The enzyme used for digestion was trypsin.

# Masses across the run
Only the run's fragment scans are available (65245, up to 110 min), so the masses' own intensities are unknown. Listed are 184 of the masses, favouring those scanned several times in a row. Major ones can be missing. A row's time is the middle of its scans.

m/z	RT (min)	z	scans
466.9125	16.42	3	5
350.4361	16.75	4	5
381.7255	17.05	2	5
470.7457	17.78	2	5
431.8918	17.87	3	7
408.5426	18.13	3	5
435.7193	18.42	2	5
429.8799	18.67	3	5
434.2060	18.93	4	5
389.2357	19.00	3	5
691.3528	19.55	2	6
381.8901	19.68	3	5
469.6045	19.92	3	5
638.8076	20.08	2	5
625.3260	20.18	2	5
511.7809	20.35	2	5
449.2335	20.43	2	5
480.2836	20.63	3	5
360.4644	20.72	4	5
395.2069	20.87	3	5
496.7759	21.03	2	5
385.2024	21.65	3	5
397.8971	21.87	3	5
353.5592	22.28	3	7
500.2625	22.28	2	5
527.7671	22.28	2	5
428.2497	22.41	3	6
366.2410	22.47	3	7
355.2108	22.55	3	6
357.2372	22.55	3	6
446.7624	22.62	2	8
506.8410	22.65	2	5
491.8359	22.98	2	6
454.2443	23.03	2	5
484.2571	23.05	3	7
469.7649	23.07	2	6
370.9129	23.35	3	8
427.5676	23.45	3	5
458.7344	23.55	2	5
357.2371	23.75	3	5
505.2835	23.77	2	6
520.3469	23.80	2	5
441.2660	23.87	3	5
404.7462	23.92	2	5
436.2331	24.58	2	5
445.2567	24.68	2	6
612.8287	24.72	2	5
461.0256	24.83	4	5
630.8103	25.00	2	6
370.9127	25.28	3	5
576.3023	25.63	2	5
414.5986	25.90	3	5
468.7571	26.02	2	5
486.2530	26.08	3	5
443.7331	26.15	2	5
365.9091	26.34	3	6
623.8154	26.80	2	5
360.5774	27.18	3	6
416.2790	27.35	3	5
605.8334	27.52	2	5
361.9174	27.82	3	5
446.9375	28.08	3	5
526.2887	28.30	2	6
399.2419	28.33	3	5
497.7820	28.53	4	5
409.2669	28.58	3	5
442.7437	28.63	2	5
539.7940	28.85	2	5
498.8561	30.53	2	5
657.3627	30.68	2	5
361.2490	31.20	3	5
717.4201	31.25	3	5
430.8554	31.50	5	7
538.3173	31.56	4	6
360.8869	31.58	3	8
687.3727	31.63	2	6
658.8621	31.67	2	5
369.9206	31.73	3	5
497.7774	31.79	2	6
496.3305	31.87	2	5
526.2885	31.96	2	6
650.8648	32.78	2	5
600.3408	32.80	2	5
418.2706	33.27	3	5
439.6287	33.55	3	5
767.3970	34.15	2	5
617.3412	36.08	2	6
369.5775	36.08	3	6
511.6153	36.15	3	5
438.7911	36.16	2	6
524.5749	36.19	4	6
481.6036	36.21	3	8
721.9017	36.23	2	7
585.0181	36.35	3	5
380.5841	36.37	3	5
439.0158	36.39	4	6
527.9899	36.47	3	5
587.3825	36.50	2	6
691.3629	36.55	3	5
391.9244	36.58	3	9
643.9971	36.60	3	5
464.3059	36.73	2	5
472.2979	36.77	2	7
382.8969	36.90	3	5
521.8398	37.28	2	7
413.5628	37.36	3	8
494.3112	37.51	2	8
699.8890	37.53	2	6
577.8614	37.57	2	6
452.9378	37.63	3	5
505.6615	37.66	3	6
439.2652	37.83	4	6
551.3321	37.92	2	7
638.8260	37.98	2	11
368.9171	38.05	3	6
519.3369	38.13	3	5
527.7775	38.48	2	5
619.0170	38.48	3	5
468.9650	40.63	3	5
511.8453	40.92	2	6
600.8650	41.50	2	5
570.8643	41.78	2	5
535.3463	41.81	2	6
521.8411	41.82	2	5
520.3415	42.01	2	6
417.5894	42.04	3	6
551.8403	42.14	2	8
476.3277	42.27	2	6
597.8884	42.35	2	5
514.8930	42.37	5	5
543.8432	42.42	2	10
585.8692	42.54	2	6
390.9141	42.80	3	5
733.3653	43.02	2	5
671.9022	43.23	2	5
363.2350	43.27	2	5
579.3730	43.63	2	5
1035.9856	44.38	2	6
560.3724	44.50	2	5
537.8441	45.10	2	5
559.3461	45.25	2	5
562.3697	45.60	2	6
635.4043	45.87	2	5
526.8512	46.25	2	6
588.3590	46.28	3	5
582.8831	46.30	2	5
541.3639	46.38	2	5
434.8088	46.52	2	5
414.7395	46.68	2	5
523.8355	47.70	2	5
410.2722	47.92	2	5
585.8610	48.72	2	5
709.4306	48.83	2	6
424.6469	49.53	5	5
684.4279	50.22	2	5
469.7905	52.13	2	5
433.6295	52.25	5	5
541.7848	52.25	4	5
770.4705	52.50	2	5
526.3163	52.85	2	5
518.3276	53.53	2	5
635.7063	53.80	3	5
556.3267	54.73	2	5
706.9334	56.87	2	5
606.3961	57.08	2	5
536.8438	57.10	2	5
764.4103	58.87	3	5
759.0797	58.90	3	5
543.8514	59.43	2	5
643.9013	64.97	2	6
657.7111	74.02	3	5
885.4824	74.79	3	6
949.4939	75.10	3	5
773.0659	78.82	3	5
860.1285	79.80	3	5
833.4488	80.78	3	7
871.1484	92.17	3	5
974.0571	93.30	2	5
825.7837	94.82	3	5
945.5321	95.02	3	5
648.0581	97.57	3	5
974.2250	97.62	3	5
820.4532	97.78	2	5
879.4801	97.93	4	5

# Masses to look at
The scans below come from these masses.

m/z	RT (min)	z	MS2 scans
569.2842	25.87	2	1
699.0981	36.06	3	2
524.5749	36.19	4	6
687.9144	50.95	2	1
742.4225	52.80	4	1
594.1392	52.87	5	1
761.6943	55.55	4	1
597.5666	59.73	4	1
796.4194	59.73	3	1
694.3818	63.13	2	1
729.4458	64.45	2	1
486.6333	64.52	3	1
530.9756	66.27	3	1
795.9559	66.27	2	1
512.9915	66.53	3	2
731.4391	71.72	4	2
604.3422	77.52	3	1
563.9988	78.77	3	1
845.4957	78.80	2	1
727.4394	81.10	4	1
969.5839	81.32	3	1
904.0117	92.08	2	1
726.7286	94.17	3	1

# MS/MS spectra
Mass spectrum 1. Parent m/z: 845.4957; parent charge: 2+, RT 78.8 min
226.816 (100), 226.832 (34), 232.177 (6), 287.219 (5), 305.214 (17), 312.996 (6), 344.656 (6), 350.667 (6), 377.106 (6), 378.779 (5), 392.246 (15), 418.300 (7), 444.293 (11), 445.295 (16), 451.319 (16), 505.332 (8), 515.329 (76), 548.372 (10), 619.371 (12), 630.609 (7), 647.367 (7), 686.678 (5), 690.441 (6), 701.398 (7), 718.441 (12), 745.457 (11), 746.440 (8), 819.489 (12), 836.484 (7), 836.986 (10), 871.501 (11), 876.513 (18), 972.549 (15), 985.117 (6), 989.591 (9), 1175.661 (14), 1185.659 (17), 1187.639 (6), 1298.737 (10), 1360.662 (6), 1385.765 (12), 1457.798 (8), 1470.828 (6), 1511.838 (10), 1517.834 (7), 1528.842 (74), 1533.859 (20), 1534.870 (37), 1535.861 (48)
Fragment matches:
ion	m/z
y4	515.329
y6 +AD	701.398
y8 +GI	871.501
y9 +T	972.549
y11 +NV	1185.659
y12 +L	1298.737
b1 +(+304.21)-S	392.246
b2 +L	505.332
b3 +N	619.371
b4 +V	718.441
b5 +T	819.489
b6 +G	876.513
b7 +I	989.591
b9 +AD	1175.661
b11-NH3	1385.765
precursor-H2O 2+	836.484
precursor-NH3 2+	836.986
whole tag	305.214
Call: (+304.21)-SLNVTGIADLNIR, probability 0.99

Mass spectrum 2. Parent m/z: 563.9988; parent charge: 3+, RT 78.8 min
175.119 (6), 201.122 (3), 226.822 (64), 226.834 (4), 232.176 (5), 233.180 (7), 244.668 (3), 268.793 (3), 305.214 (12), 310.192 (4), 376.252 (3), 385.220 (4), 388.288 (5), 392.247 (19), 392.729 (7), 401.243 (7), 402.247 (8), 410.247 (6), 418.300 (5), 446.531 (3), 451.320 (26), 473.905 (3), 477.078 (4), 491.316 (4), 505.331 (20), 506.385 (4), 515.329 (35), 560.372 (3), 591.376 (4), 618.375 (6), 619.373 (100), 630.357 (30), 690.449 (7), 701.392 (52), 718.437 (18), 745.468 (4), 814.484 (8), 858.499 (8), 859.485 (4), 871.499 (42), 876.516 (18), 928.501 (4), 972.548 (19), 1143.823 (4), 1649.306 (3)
The same neutral mass as scan 1, in a different charge state and at about the same time. Recurring here: scan 1's b2, b3, b4, b6, y4, y6, y8 and y9.
Fragment matches:
ion	m/z
y1 +R	175.119
y3 +NI	402.247
y4 +L	515.329
y5 +D	630.357
y6 +A	701.392
y7 +I	814.484
y8 +G	871.499
y9 +T	972.548
b1 +(+304.21)-S	392.247
b2 +L	505.331
b3 +N	619.373
b4 +V	718.437
b6 +TG	876.516
y3-NH3	385.220
b6-H2O	858.499
b6-NH3	859.485
a3	591.376
a4	690.449
int. VT	201.122
whole tag	305.214
Call: (+304.21)-SLNVTGIADLNIR, probability 0.99

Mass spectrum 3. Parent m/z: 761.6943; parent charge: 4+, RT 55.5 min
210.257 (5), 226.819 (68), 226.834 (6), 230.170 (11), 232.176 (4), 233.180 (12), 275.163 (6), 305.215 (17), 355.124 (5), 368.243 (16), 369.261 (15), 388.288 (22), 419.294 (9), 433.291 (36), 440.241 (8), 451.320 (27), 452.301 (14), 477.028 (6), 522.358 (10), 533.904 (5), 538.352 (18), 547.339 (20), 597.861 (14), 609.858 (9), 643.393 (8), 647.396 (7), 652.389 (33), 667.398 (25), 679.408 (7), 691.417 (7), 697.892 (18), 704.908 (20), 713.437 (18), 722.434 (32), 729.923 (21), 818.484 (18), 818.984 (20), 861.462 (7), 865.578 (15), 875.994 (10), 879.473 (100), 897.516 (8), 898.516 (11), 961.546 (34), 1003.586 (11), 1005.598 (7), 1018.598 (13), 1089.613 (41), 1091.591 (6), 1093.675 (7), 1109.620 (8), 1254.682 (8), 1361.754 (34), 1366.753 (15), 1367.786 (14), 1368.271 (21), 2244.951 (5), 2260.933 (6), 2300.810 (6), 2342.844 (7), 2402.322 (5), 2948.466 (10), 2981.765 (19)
Fragment matches:
ion	m/z
y1 +K(+304.21)	451.320
y2 +S	538.352
y3 +E	667.398
y5 +PD	879.473
y5 2+	440.241
y7 +PL	1089.613
y9 2+ +NK(+304.21)	818.484
y10 2+ +D	875.994
b1 2+ +(+304.21)-K(+304.21)	369.261
b2 +Q	865.578
b2 2+	433.291
b4 +PM	1093.675
b4 2+	547.339
b5 2+ +T	597.861
b6 2+ +V	647.396
b7 2+ +D	704.908
b9 3+ +NK(+304.21)	652.389
b11 3+ +PL	722.434
y5-H2O	861.462
whole tag	305.215
y9 2+ iso1	818.984
Call: (+304.21)-K(+304.21)QPMTVDNK(+304.21)PLPDESK(+304.21), probability 0.99

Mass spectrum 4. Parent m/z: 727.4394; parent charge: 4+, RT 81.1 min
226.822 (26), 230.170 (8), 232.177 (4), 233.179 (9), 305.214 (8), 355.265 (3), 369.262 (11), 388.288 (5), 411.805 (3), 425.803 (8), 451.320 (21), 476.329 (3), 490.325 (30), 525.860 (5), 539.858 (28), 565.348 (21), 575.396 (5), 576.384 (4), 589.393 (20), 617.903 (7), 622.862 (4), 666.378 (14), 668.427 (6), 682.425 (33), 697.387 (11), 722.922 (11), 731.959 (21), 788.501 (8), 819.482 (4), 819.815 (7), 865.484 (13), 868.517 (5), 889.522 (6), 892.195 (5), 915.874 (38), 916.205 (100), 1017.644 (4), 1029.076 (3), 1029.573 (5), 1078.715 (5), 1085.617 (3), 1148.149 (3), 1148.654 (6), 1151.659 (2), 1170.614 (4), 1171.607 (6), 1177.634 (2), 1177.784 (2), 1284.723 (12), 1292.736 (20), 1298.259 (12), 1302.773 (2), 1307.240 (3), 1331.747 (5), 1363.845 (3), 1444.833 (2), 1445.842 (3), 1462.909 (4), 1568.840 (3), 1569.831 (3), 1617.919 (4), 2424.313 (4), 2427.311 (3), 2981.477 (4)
Fragment matches:
ion	m/z
y1 +K(+304.21)	451.320
y3 +MD	697.387
y4 2+ +K(+304.21)	565.348
y5 2+ +D	622.862
y6 +S	1331.747
y6 2+	666.378
y7 +I	1444.833
y7 2+	722.922
y10 2+ +GEV	865.484
y13 2+ +EVV	1029.076
y14 2+ +I	1085.617
b1 2+ +(+304.21)-K(+304.21)	369.262
b2 2+ +I	425.803
b3 2+ +E	490.325
b4 +V	1078.715
b4 2+	539.858
b5 +V	1177.784
b5 2+	589.393
b6 2+ +G	617.903
b7 +E	1363.845
b7 2+	682.425
b8 +V	1462.909
b8 2+	731.959
b9 2+ +I	788.501
b11 2+ +SD	889.522
b14 3+ +K(+304.21)MD	819.482
whole tag	305.214
b14 3+ iso1	819.815
y13 2+ iso1	1029.573
y7 iso1	1445.842
Call: (+304.21)-K(+304.21)IEVVGEVISDK(+304.21)MDK(+304.21), probability 0.99

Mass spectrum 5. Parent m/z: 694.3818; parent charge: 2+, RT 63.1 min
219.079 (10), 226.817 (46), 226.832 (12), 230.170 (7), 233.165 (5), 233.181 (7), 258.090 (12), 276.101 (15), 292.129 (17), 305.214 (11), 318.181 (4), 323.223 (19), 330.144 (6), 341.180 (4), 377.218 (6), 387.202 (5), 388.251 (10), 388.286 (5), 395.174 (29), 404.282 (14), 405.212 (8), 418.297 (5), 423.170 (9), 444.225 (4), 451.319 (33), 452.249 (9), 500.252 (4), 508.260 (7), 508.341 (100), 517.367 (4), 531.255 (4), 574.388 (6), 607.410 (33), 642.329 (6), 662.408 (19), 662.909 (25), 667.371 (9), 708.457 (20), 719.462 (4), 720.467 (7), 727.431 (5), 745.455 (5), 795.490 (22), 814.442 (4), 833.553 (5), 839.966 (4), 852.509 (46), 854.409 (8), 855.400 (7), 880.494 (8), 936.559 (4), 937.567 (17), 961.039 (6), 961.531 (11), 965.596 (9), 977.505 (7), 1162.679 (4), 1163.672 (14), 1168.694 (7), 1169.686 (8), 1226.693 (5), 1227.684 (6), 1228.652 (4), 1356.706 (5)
Fragment matches:
ion	m/z
y1 +K(+304.21)	451.319
y2 +G	508.341
y3 +V	607.410
y4 +T	708.457
y5 +S	795.490
y6 +G	852.509
y7 +L	965.596
y9 +GF	1169.686
b2 +MS	219.079
b3 +G	276.101
b4 +F	423.170
b3-H2O	258.090
a4	395.174
int. SGF	292.129
int. GFL	318.181
int. SGFL	405.212
whole tag	305.214
Call: MSGFLGSTVGK(+304.21), probability 0.99

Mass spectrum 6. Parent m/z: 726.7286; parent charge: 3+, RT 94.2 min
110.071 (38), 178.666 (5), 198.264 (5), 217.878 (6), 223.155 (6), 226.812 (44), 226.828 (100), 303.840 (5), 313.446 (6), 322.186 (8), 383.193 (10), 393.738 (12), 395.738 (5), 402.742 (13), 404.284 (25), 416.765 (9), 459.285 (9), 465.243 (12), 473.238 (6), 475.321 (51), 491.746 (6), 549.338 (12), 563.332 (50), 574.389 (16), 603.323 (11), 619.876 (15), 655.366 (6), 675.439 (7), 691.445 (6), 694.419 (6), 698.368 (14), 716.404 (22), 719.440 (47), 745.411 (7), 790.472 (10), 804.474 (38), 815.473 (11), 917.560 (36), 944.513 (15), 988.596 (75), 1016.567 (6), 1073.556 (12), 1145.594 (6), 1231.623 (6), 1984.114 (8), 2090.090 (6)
Fragment matches:
ion	m/z
y5	603.323
y6 +I	716.404
y7 +V	815.473
y8 +E	944.513
y9 +E	1073.556
y11 +SA	1231.623
b1 +(+304.21)-V	404.284
b2 +A	475.321
b4 +PF	719.440
b7-H2O	1016.567
a4	691.445
int. PFLD	473.238
Call: (+304.21)-VAPFLDSAEEVINNISR, probability 0.99

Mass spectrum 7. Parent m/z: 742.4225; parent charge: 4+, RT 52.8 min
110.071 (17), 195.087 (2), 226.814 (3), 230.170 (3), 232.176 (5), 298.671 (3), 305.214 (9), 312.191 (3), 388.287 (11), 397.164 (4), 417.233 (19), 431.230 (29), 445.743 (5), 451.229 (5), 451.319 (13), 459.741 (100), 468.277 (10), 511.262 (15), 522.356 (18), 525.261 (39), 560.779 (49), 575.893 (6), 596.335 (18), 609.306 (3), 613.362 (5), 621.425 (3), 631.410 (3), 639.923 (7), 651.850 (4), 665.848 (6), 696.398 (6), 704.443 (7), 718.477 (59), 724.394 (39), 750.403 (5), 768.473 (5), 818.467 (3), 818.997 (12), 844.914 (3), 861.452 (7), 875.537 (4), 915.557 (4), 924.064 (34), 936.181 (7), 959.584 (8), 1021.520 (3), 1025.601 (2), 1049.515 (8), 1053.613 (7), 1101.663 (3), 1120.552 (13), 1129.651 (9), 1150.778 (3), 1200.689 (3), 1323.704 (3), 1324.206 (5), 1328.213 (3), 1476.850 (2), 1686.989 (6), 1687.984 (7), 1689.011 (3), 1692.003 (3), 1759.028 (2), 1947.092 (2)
Fragment matches:
ion	m/z
y1 +K(+304.21)	451.319
y2 +A	522.356
y3 +V	621.425
y4 +P	718.477
y5 +K(+304.21)	1150.778
y5 2+	575.893
y6 2+ +Q	639.923
y7 2+ +E	704.443
y8 2+ +Q	768.473
y9 2+ +T	818.997
y10 2+ +L	875.537
y11 2+ +P	924.064
y12 2+ +A	959.584
y14 2+ +GM	1053.613
b1 +(+304.21)-Y	468.277
b2 +Q	596.335
b3 +Q	724.394
b4 +H	861.452
b4 2+	431.230
b5 2+ +G	459.741
b6 +M	1049.515
b6 2+	525.261
b7 +A	1120.552
b7 2+	560.779
b8 2+ +P	609.306
b9 2+ +L	665.848
b12 2+ +TQE	844.914
b14 3+ +QK(+304.21)	750.403
y6-NH3 2+	631.410
y11-NH3 2+	915.557
b5-NH3 2+	451.229
a3	696.398
a6	1021.520
int. HG	195.087
int. PLT	312.191
int. HGMA	397.164
int. QEQK(+304.21)	818.467
imm H	110.071
whole tag	305.214
Call: (+304.21)-YQQHGMAPLTQEQK(+304.21)PVAK(+304.21), probability 0.99

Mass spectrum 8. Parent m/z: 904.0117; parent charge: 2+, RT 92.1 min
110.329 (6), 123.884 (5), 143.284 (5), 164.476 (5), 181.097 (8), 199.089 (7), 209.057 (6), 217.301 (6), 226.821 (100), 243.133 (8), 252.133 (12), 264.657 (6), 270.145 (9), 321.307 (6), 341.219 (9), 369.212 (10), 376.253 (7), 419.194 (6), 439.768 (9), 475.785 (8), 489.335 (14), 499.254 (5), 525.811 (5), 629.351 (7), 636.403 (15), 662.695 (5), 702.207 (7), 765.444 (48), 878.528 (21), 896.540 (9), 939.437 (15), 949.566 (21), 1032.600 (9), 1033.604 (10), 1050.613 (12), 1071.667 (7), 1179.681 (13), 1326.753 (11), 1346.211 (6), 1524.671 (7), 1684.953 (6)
Fragment matches:
ion	m/z
y6	629.351
b1 +(+304.21)-A	376.253
b2 +L	489.335
b3 +F	636.403
b4 +E	765.444
b5 +L	878.528
b6 +A	949.566
b7 +T	1050.613
y2-H2O	243.133
b7-H2O	1032.600
int. PTA-H2O	252.133
int. PTA	270.145
int. PTAV	369.212
b7-H2O iso1	1033.604
Call: (+304.21)-ALFELATQPTAVEL, probability 0.99

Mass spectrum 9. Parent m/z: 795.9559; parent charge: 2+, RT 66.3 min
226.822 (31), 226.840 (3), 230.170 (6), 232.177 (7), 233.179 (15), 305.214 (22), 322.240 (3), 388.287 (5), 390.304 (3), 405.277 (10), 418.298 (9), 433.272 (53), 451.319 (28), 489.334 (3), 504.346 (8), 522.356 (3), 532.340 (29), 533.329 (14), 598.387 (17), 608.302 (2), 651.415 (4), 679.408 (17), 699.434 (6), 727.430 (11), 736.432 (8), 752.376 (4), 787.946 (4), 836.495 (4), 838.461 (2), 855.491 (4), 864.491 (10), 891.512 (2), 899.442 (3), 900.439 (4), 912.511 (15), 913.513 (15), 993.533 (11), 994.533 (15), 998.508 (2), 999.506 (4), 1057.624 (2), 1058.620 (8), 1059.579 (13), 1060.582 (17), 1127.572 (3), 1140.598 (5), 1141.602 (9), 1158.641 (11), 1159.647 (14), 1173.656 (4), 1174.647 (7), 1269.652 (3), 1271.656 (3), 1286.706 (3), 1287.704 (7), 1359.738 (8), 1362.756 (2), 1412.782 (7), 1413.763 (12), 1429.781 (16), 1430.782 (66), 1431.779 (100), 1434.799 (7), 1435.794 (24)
Fragment matches:
ion	m/z
y1 +K(+304.21)	451.319
y2 +F	598.387
y3 +E	727.430
y4 +Q	855.491
y5 +G	912.511
y6 +F	1059.579
y7 +V	1158.641
b1 +(+304.21)-Q	433.272
b2 +V	532.340
b3 +F	679.408
b4 +G	736.432
b5 +Q	864.491
b6 +E	993.533
b7 +F	1140.598
y4-NH3	838.461
a1	405.277
a2	504.346
a3	651.415
a5	836.495
whole tag	305.214
y5 iso1	913.513
y6 iso1	1060.582
y7 iso1	1159.647
Call: (+304.21)-QVFGQEFK(+304.21), probability 0.90

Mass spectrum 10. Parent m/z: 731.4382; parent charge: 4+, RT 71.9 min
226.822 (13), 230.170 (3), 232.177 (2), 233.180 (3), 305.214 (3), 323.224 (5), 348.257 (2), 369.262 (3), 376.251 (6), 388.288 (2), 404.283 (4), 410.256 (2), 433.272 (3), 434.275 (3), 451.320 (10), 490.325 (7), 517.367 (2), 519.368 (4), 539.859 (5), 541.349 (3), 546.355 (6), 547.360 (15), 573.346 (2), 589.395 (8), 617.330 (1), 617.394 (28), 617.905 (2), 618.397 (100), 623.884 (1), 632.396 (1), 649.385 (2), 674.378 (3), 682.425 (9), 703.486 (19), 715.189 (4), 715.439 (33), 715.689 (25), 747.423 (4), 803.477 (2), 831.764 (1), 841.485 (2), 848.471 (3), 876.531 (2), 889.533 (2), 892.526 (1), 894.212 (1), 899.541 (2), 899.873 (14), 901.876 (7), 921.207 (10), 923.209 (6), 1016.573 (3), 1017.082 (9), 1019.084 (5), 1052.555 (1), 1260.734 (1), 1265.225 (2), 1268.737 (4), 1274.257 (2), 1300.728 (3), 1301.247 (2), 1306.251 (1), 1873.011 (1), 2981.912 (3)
Compared with scan 4, this peptide measures about 16.00 Da heavier. The peaks in common include scan 4's b1 2+, b3 2+, b4 2+, b5 2+, b6 2+, b7 2+, b11 2+ and y1. Moved by the same mass, divided by the ion's charge: scan 4's y4 2+ to 573.346, y6 2+ to 674.378.
Fragment matches:
ion	m/z
y1 +K(+304.21)	451.320
y4 2+ +K(+304.21)M(+15.99)D	573.346
y6 2+ +SD	674.378
b1 2+ +(+304.21)-K(+304.21)	369.262
b3 2+ +IE	490.325
b4 2+ +V	539.859
b5 2+ +V	589.395
b6 2+ +G	617.905
b7 2+ +E	682.425
b11 2+	889.533
y3-CH4SO	649.385
y4-CH4SO 2+	541.349
precursor-CH4SO 4+	715.439
whole tag	305.214
precursor-CH4SO 4+ iso1	715.689
Call: (+304.21)-K(+304.21)IEVVGEVISDK(+304.21)M(+15.99)DK(+304.21), probability 0.90

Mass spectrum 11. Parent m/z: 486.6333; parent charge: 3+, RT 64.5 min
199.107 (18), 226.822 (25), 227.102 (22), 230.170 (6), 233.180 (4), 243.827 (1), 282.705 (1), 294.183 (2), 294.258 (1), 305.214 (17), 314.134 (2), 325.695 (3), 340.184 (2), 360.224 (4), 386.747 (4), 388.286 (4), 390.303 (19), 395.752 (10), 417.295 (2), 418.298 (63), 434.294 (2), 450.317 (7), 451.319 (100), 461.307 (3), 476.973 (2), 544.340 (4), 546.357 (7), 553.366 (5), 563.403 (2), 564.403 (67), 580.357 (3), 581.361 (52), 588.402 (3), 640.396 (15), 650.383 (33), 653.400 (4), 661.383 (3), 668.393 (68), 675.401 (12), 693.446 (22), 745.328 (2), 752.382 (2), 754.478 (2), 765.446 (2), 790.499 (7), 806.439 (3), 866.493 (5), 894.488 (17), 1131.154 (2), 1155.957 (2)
Fragment matches:
ion	m/z
y1 +K(+304.21)	451.319
y2 +L	564.403
y2 2+	282.705
y3 +E	693.446
y4 +P	790.499
y4 2+	395.752
b1 +(+304.21)-I	418.298
b2 +Y	581.361
b3 +S	668.393
b4 +P	765.446
b5 +E	894.488
y1-NH3	434.294
y4-H2O 2+	386.747
b3-H2O	650.383
a1	390.303
a2	553.366
a3	640.396
a5	866.493
int. PE-CO	199.107
int. PE	227.102
int. SPE	314.134
int. PEL	340.184
whole tag	305.214
Call: (+304.21)-IYSPELK(+304.21), probability 0.99

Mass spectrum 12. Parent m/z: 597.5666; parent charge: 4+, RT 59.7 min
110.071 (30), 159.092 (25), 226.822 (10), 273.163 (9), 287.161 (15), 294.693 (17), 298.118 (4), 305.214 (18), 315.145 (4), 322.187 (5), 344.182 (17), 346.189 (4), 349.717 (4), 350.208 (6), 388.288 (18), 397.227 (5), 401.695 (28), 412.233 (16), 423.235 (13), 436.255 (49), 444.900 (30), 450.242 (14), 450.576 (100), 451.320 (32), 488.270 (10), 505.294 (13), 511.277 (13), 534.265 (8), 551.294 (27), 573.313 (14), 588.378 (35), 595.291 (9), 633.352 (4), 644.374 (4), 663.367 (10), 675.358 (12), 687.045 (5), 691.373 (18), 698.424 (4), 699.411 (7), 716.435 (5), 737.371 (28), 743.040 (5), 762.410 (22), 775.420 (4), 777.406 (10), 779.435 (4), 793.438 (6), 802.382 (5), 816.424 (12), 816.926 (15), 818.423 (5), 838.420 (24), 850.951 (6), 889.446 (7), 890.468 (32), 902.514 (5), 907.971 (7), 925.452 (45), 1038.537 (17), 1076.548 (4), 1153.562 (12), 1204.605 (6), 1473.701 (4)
Fragment matches:
ion	m/z
y2 +FR	322.187
y3 +T	423.235
y4 +Q	551.294
y5 +W	737.371
y6 +T	838.420
y7 +S	925.452
y8 +L	1038.537
y9 +D	1153.562
y10 2+ +K(+304.21)	793.438
y11 2+ +D	850.951
y12 2+ +N	907.971
b1 +(+304.21)-M	436.255
b2 +H	573.313
b2 2+	287.161
b3 2+ +N	344.182
b4 +D	802.382
b4 2+	401.695
b5 3+ +K(+304.21)	412.233
b6 2+ +D	675.358
b6 3+	450.576
b7 3+ +L	488.270
b8 2+ +S	775.420
y4-NH3	534.265
int. WQ	315.145
int. DK(+304.21)D	663.367
int. NDK(+304.21)D	777.406
imm H	110.071
imm W	159.092
whole tag	305.214
Call: (+304.21)-MHNDK(+304.21)DLSTWQTFR, probability 0.99
Likely also present: (+304.21)-EAWAQWQHK(+304.21) [z=3] - y1 451.320, b2 505.294, y2 588.378, b3 691.373, y3 716.435, b4 762.410, b5 890.468, y4 902.514, b6 1076.548, b7 1204.605

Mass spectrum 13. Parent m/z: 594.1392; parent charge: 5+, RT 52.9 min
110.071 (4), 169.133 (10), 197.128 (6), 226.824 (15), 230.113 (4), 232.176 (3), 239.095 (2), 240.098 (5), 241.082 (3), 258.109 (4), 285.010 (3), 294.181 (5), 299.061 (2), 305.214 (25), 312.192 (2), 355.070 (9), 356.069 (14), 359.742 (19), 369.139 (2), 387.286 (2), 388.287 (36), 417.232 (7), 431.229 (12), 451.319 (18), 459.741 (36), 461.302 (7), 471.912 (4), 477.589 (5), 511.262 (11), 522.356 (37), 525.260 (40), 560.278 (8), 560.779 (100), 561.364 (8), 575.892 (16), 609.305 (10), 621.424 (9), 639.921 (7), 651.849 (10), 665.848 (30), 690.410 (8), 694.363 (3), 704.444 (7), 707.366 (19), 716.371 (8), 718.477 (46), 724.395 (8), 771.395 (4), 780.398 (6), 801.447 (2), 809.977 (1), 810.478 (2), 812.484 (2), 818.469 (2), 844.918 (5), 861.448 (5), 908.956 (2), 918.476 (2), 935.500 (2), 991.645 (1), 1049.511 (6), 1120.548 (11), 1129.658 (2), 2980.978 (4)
The same neutral mass as scan 7, in a different charge state and at about the same time. The peaks in common include that scan's b12 2+, y1, y2, y3, y4, y5 2+, y6 2+ and y7 2+.
Fragment matches:
ion	m/z
y1 +K(+304.21)	451.319
y2 +A	522.356
y3 +V	621.424
y4 +P	718.477
y4 2+	359.742
y5 2+ +K(+304.21)	575.892
y6 2+ +Q	639.921
y7 2+ +E	704.444
b3 +(+304.21)-YQQ	724.395
b4 +H	861.448
b4 2+	431.229
b5 +G	918.476
b5 2+	459.741
b6 +M	1049.511
b6 2+	525.260
b7 +A	1120.548
b7 2+	560.779
b8 2+ +P	609.305
b9 2+ +L	665.848
b10 2+ +T	716.371
b11 2+ +Q	780.398
b12 2+ +E	844.918
b13 2+ +Q	908.956
y9-NH3 2+	810.478
b3-NH3	707.366
b11-H2O 2+	771.395
int. PV-CO	169.133
int. PV	197.128
int. TQ	230.113
int. QE-H2O	240.098
int. QE	258.109
int. PLT-H2O	294.181
int. PLT	312.192
int. QK(+304.21)	561.364
int. EQK(+304.21)	690.410
int. QEQK(+304.21)	818.469
imm H	110.071
whole tag	305.214
Call: (+304.21)-YQQHGMAPLTQEQK(+304.21)PVAK(+304.21), probability 0.99

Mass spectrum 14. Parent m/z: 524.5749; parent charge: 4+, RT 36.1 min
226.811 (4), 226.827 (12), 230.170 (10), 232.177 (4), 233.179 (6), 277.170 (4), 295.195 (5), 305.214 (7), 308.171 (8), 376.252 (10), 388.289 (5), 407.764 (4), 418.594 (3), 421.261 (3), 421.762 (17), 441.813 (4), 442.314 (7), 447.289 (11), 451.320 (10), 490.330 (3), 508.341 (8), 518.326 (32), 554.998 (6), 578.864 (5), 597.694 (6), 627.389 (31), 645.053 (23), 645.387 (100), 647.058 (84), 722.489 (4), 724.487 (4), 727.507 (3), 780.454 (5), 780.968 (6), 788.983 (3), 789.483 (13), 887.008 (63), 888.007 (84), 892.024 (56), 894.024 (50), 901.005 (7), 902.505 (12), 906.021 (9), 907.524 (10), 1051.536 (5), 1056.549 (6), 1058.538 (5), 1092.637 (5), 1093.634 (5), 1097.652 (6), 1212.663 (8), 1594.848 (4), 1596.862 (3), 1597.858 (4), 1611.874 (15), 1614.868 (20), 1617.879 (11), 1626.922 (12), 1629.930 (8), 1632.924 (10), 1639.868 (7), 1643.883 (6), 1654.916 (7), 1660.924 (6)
Fragment matches:
ion	m/z
y1 +K(+304.21)	451.320
y2 2+ +K(+304.21)	442.314
y5 2+ +SAD	578.864
y6 2+ +P	627.389
y6 3+	418.594
y9 2+ +PAR	789.483
b1 +(+304.21)-A	376.252
b2 +A	447.289
b3 +A	518.326
b6 2+ +PAR	421.762
b10	1212.663
y9-NH3 2+	780.968
a3	490.330
whole tag	305.214
Call: (+304.21)-AAAPARPSADK(+304.21)K(+304.21), probability 0.99

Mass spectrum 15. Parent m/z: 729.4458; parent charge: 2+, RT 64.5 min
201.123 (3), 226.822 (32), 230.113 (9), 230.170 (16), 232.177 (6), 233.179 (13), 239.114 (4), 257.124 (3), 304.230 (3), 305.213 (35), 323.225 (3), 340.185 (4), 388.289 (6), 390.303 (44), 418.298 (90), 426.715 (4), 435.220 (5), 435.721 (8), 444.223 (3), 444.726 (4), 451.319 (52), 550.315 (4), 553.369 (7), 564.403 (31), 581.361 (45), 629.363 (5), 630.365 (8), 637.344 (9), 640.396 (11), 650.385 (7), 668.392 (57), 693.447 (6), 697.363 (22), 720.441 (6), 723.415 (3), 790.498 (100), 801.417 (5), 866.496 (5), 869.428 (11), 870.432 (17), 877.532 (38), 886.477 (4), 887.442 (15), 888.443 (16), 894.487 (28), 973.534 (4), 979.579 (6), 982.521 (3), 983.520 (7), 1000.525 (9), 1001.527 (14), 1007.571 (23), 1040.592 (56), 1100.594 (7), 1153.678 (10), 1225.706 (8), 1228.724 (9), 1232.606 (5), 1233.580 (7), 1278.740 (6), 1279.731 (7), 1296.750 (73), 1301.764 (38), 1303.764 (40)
The same neutral mass as scan 11, at another charge and at about the same time. Recurring here: that scan's b1, b2, b3, b5, y1, y2, y3 and y4.
Fragment matches:
ion	m/z
y1 +K(+304.21)	451.319
y2 +L	564.403
y3 +E	693.447
y4 +P	790.498
y5 +S	877.532
y6 +Y	1040.592
b1 +(+304.21)-I	418.298
b2 +Y	581.361
b3 +S	668.392
b5 +PE	894.487
b6 +L	1007.571
b3-H2O	650.385
a1	390.303
a2	553.369
a3	640.396
a5	866.496
a6	979.579
precursor-H2O 2+	720.441
int. PEL	340.185
whole tag	305.213
Call: (+304.21)-IYSPELK(+304.21), probability 0.99

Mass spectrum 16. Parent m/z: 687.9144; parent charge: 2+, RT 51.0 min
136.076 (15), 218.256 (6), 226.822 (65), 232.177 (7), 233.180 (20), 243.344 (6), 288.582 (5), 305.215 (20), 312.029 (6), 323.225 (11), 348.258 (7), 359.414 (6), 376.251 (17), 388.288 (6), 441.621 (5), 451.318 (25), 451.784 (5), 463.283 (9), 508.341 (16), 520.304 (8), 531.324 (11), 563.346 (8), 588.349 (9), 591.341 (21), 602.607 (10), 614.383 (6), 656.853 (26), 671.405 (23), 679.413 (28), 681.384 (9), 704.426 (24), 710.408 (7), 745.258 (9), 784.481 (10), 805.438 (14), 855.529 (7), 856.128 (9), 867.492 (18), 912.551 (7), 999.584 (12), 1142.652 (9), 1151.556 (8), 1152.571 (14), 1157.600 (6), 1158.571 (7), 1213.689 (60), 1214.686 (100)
Fragment matches:
ion	m/z
y1 +K(+304.21)	451.318
y2 +G	508.341
y3 +Y	671.405
y4 +L	784.481
y5 +A	855.529
y6 +G	912.551
y7 +S	999.584
b1 +(+304.21)-A	376.251
b2 +S	463.283
b3 +G	520.304
b4 +A	591.341
b5 +L	704.426
b6 +Y	867.492
a1	348.258
a4	563.346
imm Y	136.076
whole tag	305.215
Call: (+304.21)-ASGALYGK(+304.21), probability 0.99

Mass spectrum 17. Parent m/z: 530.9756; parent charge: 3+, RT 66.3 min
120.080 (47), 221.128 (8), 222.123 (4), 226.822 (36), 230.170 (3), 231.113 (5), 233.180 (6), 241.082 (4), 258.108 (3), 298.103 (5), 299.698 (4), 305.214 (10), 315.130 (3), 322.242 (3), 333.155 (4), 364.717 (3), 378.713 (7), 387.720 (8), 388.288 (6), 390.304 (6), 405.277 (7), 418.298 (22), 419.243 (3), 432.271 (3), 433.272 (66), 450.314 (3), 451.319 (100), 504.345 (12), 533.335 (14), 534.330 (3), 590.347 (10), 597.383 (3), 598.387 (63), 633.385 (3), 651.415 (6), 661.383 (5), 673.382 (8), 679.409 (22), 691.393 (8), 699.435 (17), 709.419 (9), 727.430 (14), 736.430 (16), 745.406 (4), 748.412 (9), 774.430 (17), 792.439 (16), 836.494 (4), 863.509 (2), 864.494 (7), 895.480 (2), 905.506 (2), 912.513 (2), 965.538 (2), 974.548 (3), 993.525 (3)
Same neutral mass as scan 9, in a different charge state and at about the same time. The peaks in common include scan 9's b3, b4, b5, b6, y1, y2, y3 and y5.
Fragment matches:
ion	m/z
y1 +K(+304.21)	451.319
y2 +F	598.387
y2 2+	299.698
y3 +E	727.430
y5 +GQ	912.513
b1 +(+304.21)-Q	433.272
b3 +VF	679.409
b4 +G	736.430
b5 +Q	864.494
b6 +E	993.525
y3-H2O	709.419
y4-H2O 2+	419.243
y5-NH3	895.480
a1	405.277
a2	504.345
a3	651.415
a5	836.494
a6	965.538
int. QE	258.108
int. GQE	315.130
int. FGQ	333.155
imm F	120.080
whole tag	305.214
Call: (+304.21)-QVFGQEFK(+304.21), probability 0.98

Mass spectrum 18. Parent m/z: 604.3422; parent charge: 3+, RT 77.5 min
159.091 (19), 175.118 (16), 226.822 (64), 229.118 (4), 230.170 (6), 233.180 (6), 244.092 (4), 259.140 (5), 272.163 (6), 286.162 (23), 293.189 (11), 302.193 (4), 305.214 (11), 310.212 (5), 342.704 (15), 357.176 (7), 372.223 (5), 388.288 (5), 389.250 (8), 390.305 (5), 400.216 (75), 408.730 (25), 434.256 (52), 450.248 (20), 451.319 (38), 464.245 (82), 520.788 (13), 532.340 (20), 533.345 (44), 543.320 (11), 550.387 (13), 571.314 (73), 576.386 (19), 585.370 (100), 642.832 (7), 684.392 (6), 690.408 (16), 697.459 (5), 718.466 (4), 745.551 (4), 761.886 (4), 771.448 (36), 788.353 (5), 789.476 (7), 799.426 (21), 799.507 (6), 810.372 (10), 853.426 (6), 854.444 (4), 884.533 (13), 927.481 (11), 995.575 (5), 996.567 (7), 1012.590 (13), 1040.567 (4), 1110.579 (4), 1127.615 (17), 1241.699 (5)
Fragment matches:
ion	m/z
y1 +R	175.118
y3 +LT	389.250
y5 +PV	585.370
y5 2+	293.189
y6 +W	771.448
y7 +L	884.533
y8 +Q	1012.590
y9 +D	1127.615
b1 +(+304.21)-E	434.256
b2 +H	571.314
b2 2+	286.162
b3 +I	684.392
b3 2+	342.704
b4 +D	799.426
b4 2+	400.216
b5 +Q	927.481
b5 2+	464.245
b6 +L	1040.567
b6 2+	520.788
y2-NH3	259.140
y3-NH3	372.223
a2	543.320
int. ID	229.118
int. DQ	244.092
int. PVL	310.212
int. IDQ	357.176
imm W	159.091
whole tag	305.214
Call: (+304.21)-EHIDQLWPVLTR, probability 0.99

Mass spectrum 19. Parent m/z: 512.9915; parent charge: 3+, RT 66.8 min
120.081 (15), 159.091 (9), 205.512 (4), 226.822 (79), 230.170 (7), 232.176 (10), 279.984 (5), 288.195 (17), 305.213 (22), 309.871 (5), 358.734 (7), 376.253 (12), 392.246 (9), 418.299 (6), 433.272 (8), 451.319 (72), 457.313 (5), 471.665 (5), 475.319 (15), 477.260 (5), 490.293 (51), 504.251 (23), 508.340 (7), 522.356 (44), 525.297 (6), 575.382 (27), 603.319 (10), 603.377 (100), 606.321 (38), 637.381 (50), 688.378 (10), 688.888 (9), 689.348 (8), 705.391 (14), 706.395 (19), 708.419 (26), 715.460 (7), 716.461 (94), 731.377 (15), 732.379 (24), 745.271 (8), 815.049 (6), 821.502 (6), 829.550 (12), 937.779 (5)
Fragment matches:
ion	m/z
y1 +K(+304.21)	451.319
y2 +A	522.356
y3 +D	637.381
y4 +A	708.419
y5 +L	821.502
b1 +(+304.21)-Q	433.272
b2 +G	490.293
b3 +I	603.377
b4 +L	716.461
b5 +L	829.550
a3	575.382
whole tag	305.213
Call: (+304.21)-QGILLADAK(+304.21), probability 0.99

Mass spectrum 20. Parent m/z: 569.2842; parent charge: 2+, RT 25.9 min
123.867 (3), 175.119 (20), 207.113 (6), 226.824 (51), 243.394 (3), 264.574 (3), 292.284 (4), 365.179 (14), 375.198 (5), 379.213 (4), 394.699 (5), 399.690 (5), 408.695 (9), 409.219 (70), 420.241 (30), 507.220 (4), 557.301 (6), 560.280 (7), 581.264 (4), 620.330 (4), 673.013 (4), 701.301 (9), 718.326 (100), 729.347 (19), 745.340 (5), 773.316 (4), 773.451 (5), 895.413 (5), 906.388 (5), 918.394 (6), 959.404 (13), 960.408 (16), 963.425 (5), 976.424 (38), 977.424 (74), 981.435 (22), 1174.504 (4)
Fragment matches:
ion	m/z
y1 +R	175.119
y3 +SF	409.219
y5 +GD	581.264
y6 +H	718.326
b1 +(+304.21)-D	420.241
b2 +H	557.301
b4 +GD	729.347
b4 2+	365.179
b5 2+ +S	408.695
y4-NH3	507.220
y6-NH3	701.301
b5-H2O 2+	399.690
precursor-H2O 2+	560.280
Call: (+304.21)-DHGDSFR, probability 0.90

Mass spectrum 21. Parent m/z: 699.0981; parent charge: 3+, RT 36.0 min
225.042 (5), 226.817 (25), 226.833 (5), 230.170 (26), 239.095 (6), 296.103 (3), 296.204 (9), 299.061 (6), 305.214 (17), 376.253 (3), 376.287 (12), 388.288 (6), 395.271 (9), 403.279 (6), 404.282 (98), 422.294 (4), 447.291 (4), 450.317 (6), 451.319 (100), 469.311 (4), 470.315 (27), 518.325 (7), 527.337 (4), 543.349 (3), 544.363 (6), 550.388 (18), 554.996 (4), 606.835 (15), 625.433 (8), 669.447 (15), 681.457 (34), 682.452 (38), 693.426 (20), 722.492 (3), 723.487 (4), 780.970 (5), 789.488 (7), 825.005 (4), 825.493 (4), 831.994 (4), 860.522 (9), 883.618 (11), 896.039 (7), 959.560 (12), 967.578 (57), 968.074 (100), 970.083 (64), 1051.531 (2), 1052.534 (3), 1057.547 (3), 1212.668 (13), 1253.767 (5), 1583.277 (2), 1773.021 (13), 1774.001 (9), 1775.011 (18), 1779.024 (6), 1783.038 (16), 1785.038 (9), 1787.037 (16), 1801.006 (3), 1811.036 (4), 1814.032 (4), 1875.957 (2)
The same neutral mass as scan 14, in a different charge state and at about the same time. Shared peaks include that scan's b1, b2, b3, b10, y1 and y9 2+.
Fragment matches:
ion	m/z
y1 +K(+304.21)	451.319
y2 +K(+304.21)	883.618
y6	1253.767
y9 2+ +PAR	789.488
y10 2+ +A	825.005
y11 2+ +A	860.522
b1 +(+304.21)-A	376.253
b2 +A	447.291
b3 +A	518.325
b10	1212.668
b10 2+	606.835
y9-NH3 2+	780.970
b6-NH3	825.493
precursor-NH3 3+	693.426
whole tag	305.214
Call: (+304.21)-AAAPARPSADK(+304.21)K(+304.21), probability 0.99

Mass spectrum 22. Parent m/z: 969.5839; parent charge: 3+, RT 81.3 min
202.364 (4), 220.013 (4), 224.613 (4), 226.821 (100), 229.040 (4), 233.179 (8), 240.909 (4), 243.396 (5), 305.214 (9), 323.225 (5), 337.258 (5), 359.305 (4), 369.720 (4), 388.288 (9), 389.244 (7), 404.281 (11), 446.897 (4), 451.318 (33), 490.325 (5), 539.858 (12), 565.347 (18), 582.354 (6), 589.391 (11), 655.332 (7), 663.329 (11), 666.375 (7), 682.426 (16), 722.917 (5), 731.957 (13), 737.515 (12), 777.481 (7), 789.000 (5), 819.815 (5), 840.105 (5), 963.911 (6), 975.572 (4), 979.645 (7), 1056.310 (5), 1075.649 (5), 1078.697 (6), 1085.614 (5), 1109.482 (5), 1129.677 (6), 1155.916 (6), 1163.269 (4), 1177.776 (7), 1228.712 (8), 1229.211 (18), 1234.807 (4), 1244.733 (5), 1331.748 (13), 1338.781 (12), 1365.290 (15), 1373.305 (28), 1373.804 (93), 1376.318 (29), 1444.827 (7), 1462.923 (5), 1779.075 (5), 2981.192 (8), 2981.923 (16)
The same neutral mass as scan 4, in a different charge state and at about the same time. Shared peaks include that scan's b8 2+, y1, y4 2+, y6, y6 2+, y7, y7 2+ and y14 2+.
Fragment matches:
ion	m/z
y1 +K(+304.21)	451.318
y4 +K(+304.21)MD	1129.677
y4 2+	565.347
y6 +SD	1331.748
y6 2+	666.375
y7 +I	1444.827
y7 2+	722.917
y14 2+	1085.614
b1 +(+304.21)-K(+304.21)	737.515
b3 +IE	979.645
b3 2+	490.325
b4 2+ +V	539.858
b5 +V	1177.776
b5 2+	589.391
b6 +G	1234.807
b7 2+ +E	682.426
b8 2+ +V	731.957
b14 2+	1228.712
precursor-NH3 3+	963.911
whole tag	305.214
b14 2+ iso1	1229.211
Call: (+304.21)-K(+304.21)IEVVGEVISDK(+304.21)MDK(+304.21), probability 0.99

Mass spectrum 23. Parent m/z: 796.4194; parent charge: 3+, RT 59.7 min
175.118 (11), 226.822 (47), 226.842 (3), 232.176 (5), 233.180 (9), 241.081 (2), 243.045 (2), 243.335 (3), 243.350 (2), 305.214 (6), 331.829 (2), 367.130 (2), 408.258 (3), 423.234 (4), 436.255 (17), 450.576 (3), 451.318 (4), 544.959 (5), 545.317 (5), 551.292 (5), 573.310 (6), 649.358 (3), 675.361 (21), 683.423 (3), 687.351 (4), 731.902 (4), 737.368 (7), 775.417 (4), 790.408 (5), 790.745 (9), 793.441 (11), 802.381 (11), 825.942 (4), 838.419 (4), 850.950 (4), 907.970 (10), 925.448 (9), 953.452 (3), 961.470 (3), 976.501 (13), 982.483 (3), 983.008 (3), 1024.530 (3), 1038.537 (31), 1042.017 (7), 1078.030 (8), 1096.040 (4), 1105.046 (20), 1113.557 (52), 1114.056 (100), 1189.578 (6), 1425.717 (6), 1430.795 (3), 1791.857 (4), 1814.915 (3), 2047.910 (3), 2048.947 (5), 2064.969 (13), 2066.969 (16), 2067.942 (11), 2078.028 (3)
Same neutral mass as scan 12, in a different charge state and at about the same time. The peaks in common include that scan's y4, y5, y6, y7, y8, y10 2+, y11 2+ and y12 2+.
Fragment matches:
ion	m/z
y1 +R	175.118
y3 +TF	423.234
y4 +Q	551.292
y5 +W	737.368
y6 +T	838.419
y7 +S	925.448
y8 +L	1038.537
y10 2+ +K(+304.21)D	793.441
y11 2+ +D	850.950
y12 +N	1814.915
y12 2+	907.970
y13 2+ +H	976.501
b1 +(+304.21)-M	436.255
b2 +H	573.310
b3 +N	687.351
b4 +D	802.381
b6 2+ +K(+304.21)D	675.361
b7 2+ +L	731.902
b8 2+ +S	775.417
b9 2+ +T	825.942
b11 2+ +WQ	983.008
b12-H2O 2+	1024.530
a1	408.258
a2	545.317
precursor-H2O 3+	790.408
precursor-NH3 3+	790.745
whole tag	305.214
Call: (+304.21)-MHNDK(+304.21)DLSTWQTFR, probability 0.99

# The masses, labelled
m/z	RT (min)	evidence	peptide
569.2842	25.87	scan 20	(+304.21)-DHGDSFR
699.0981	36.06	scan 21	(+304.21)-AAAPARPSADK(+304.21)K(+304.21)
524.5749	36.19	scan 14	(+304.21)-AAAPARPSADK(+304.21)K(+304.21)
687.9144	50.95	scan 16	(+304.21)-ASGALYGK(+304.21)
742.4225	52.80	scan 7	(+304.21)-YQQHGMAPLTQEQK(+304.21)PVAK(+304.21)
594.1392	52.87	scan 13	(+304.21)-YQQHGMAPLTQEQK(+304.21)PVAK(+304.21)
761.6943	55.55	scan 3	(+304.21)-K(+304.21)QPMTVDNK(+304.21)PLPDESK(+304.21)
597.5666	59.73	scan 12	(+304.21)-MHNDK(+304.21)DLSTWQTFR
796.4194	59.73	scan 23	(+304.21)-MHNDK(+304.21)DLSTWQTFR
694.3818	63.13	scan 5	MSGFLGSTVGK(+304.21)
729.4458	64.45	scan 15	(+304.21)-IYSPELK(+304.21)
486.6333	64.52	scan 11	(+304.21)-IYSPELK(+304.21)
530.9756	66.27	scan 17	(+304.21)-QVFGQEFK(+304.21)
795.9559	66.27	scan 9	(+304.21)-QVFGQEFK(+304.21)
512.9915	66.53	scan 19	(+304.21)-QGILLADAK(+304.21)
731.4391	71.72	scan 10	(+304.21)-K(+304.21)IEVVGEVISDK(+304.21)M(+15.99)DK(+304.21)
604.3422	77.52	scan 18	(+304.21)-EHIDQLWPVLTR
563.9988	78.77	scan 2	(+304.21)-SLNVTGIADLNIR
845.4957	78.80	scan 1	(+304.21)-SLNVTGIADLNIR
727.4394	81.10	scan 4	(+304.21)-K(+304.21)IEVVGEVISDK(+304.21)MDK(+304.21)
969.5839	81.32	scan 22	(+304.21)-K(+304.21)IEVVGEVISDK(+304.21)MDK(+304.21)
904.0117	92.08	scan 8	(+304.21)-ALFELATQPTAVEL
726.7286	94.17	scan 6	(+304.21)-VAPFLDSAEEVINNISR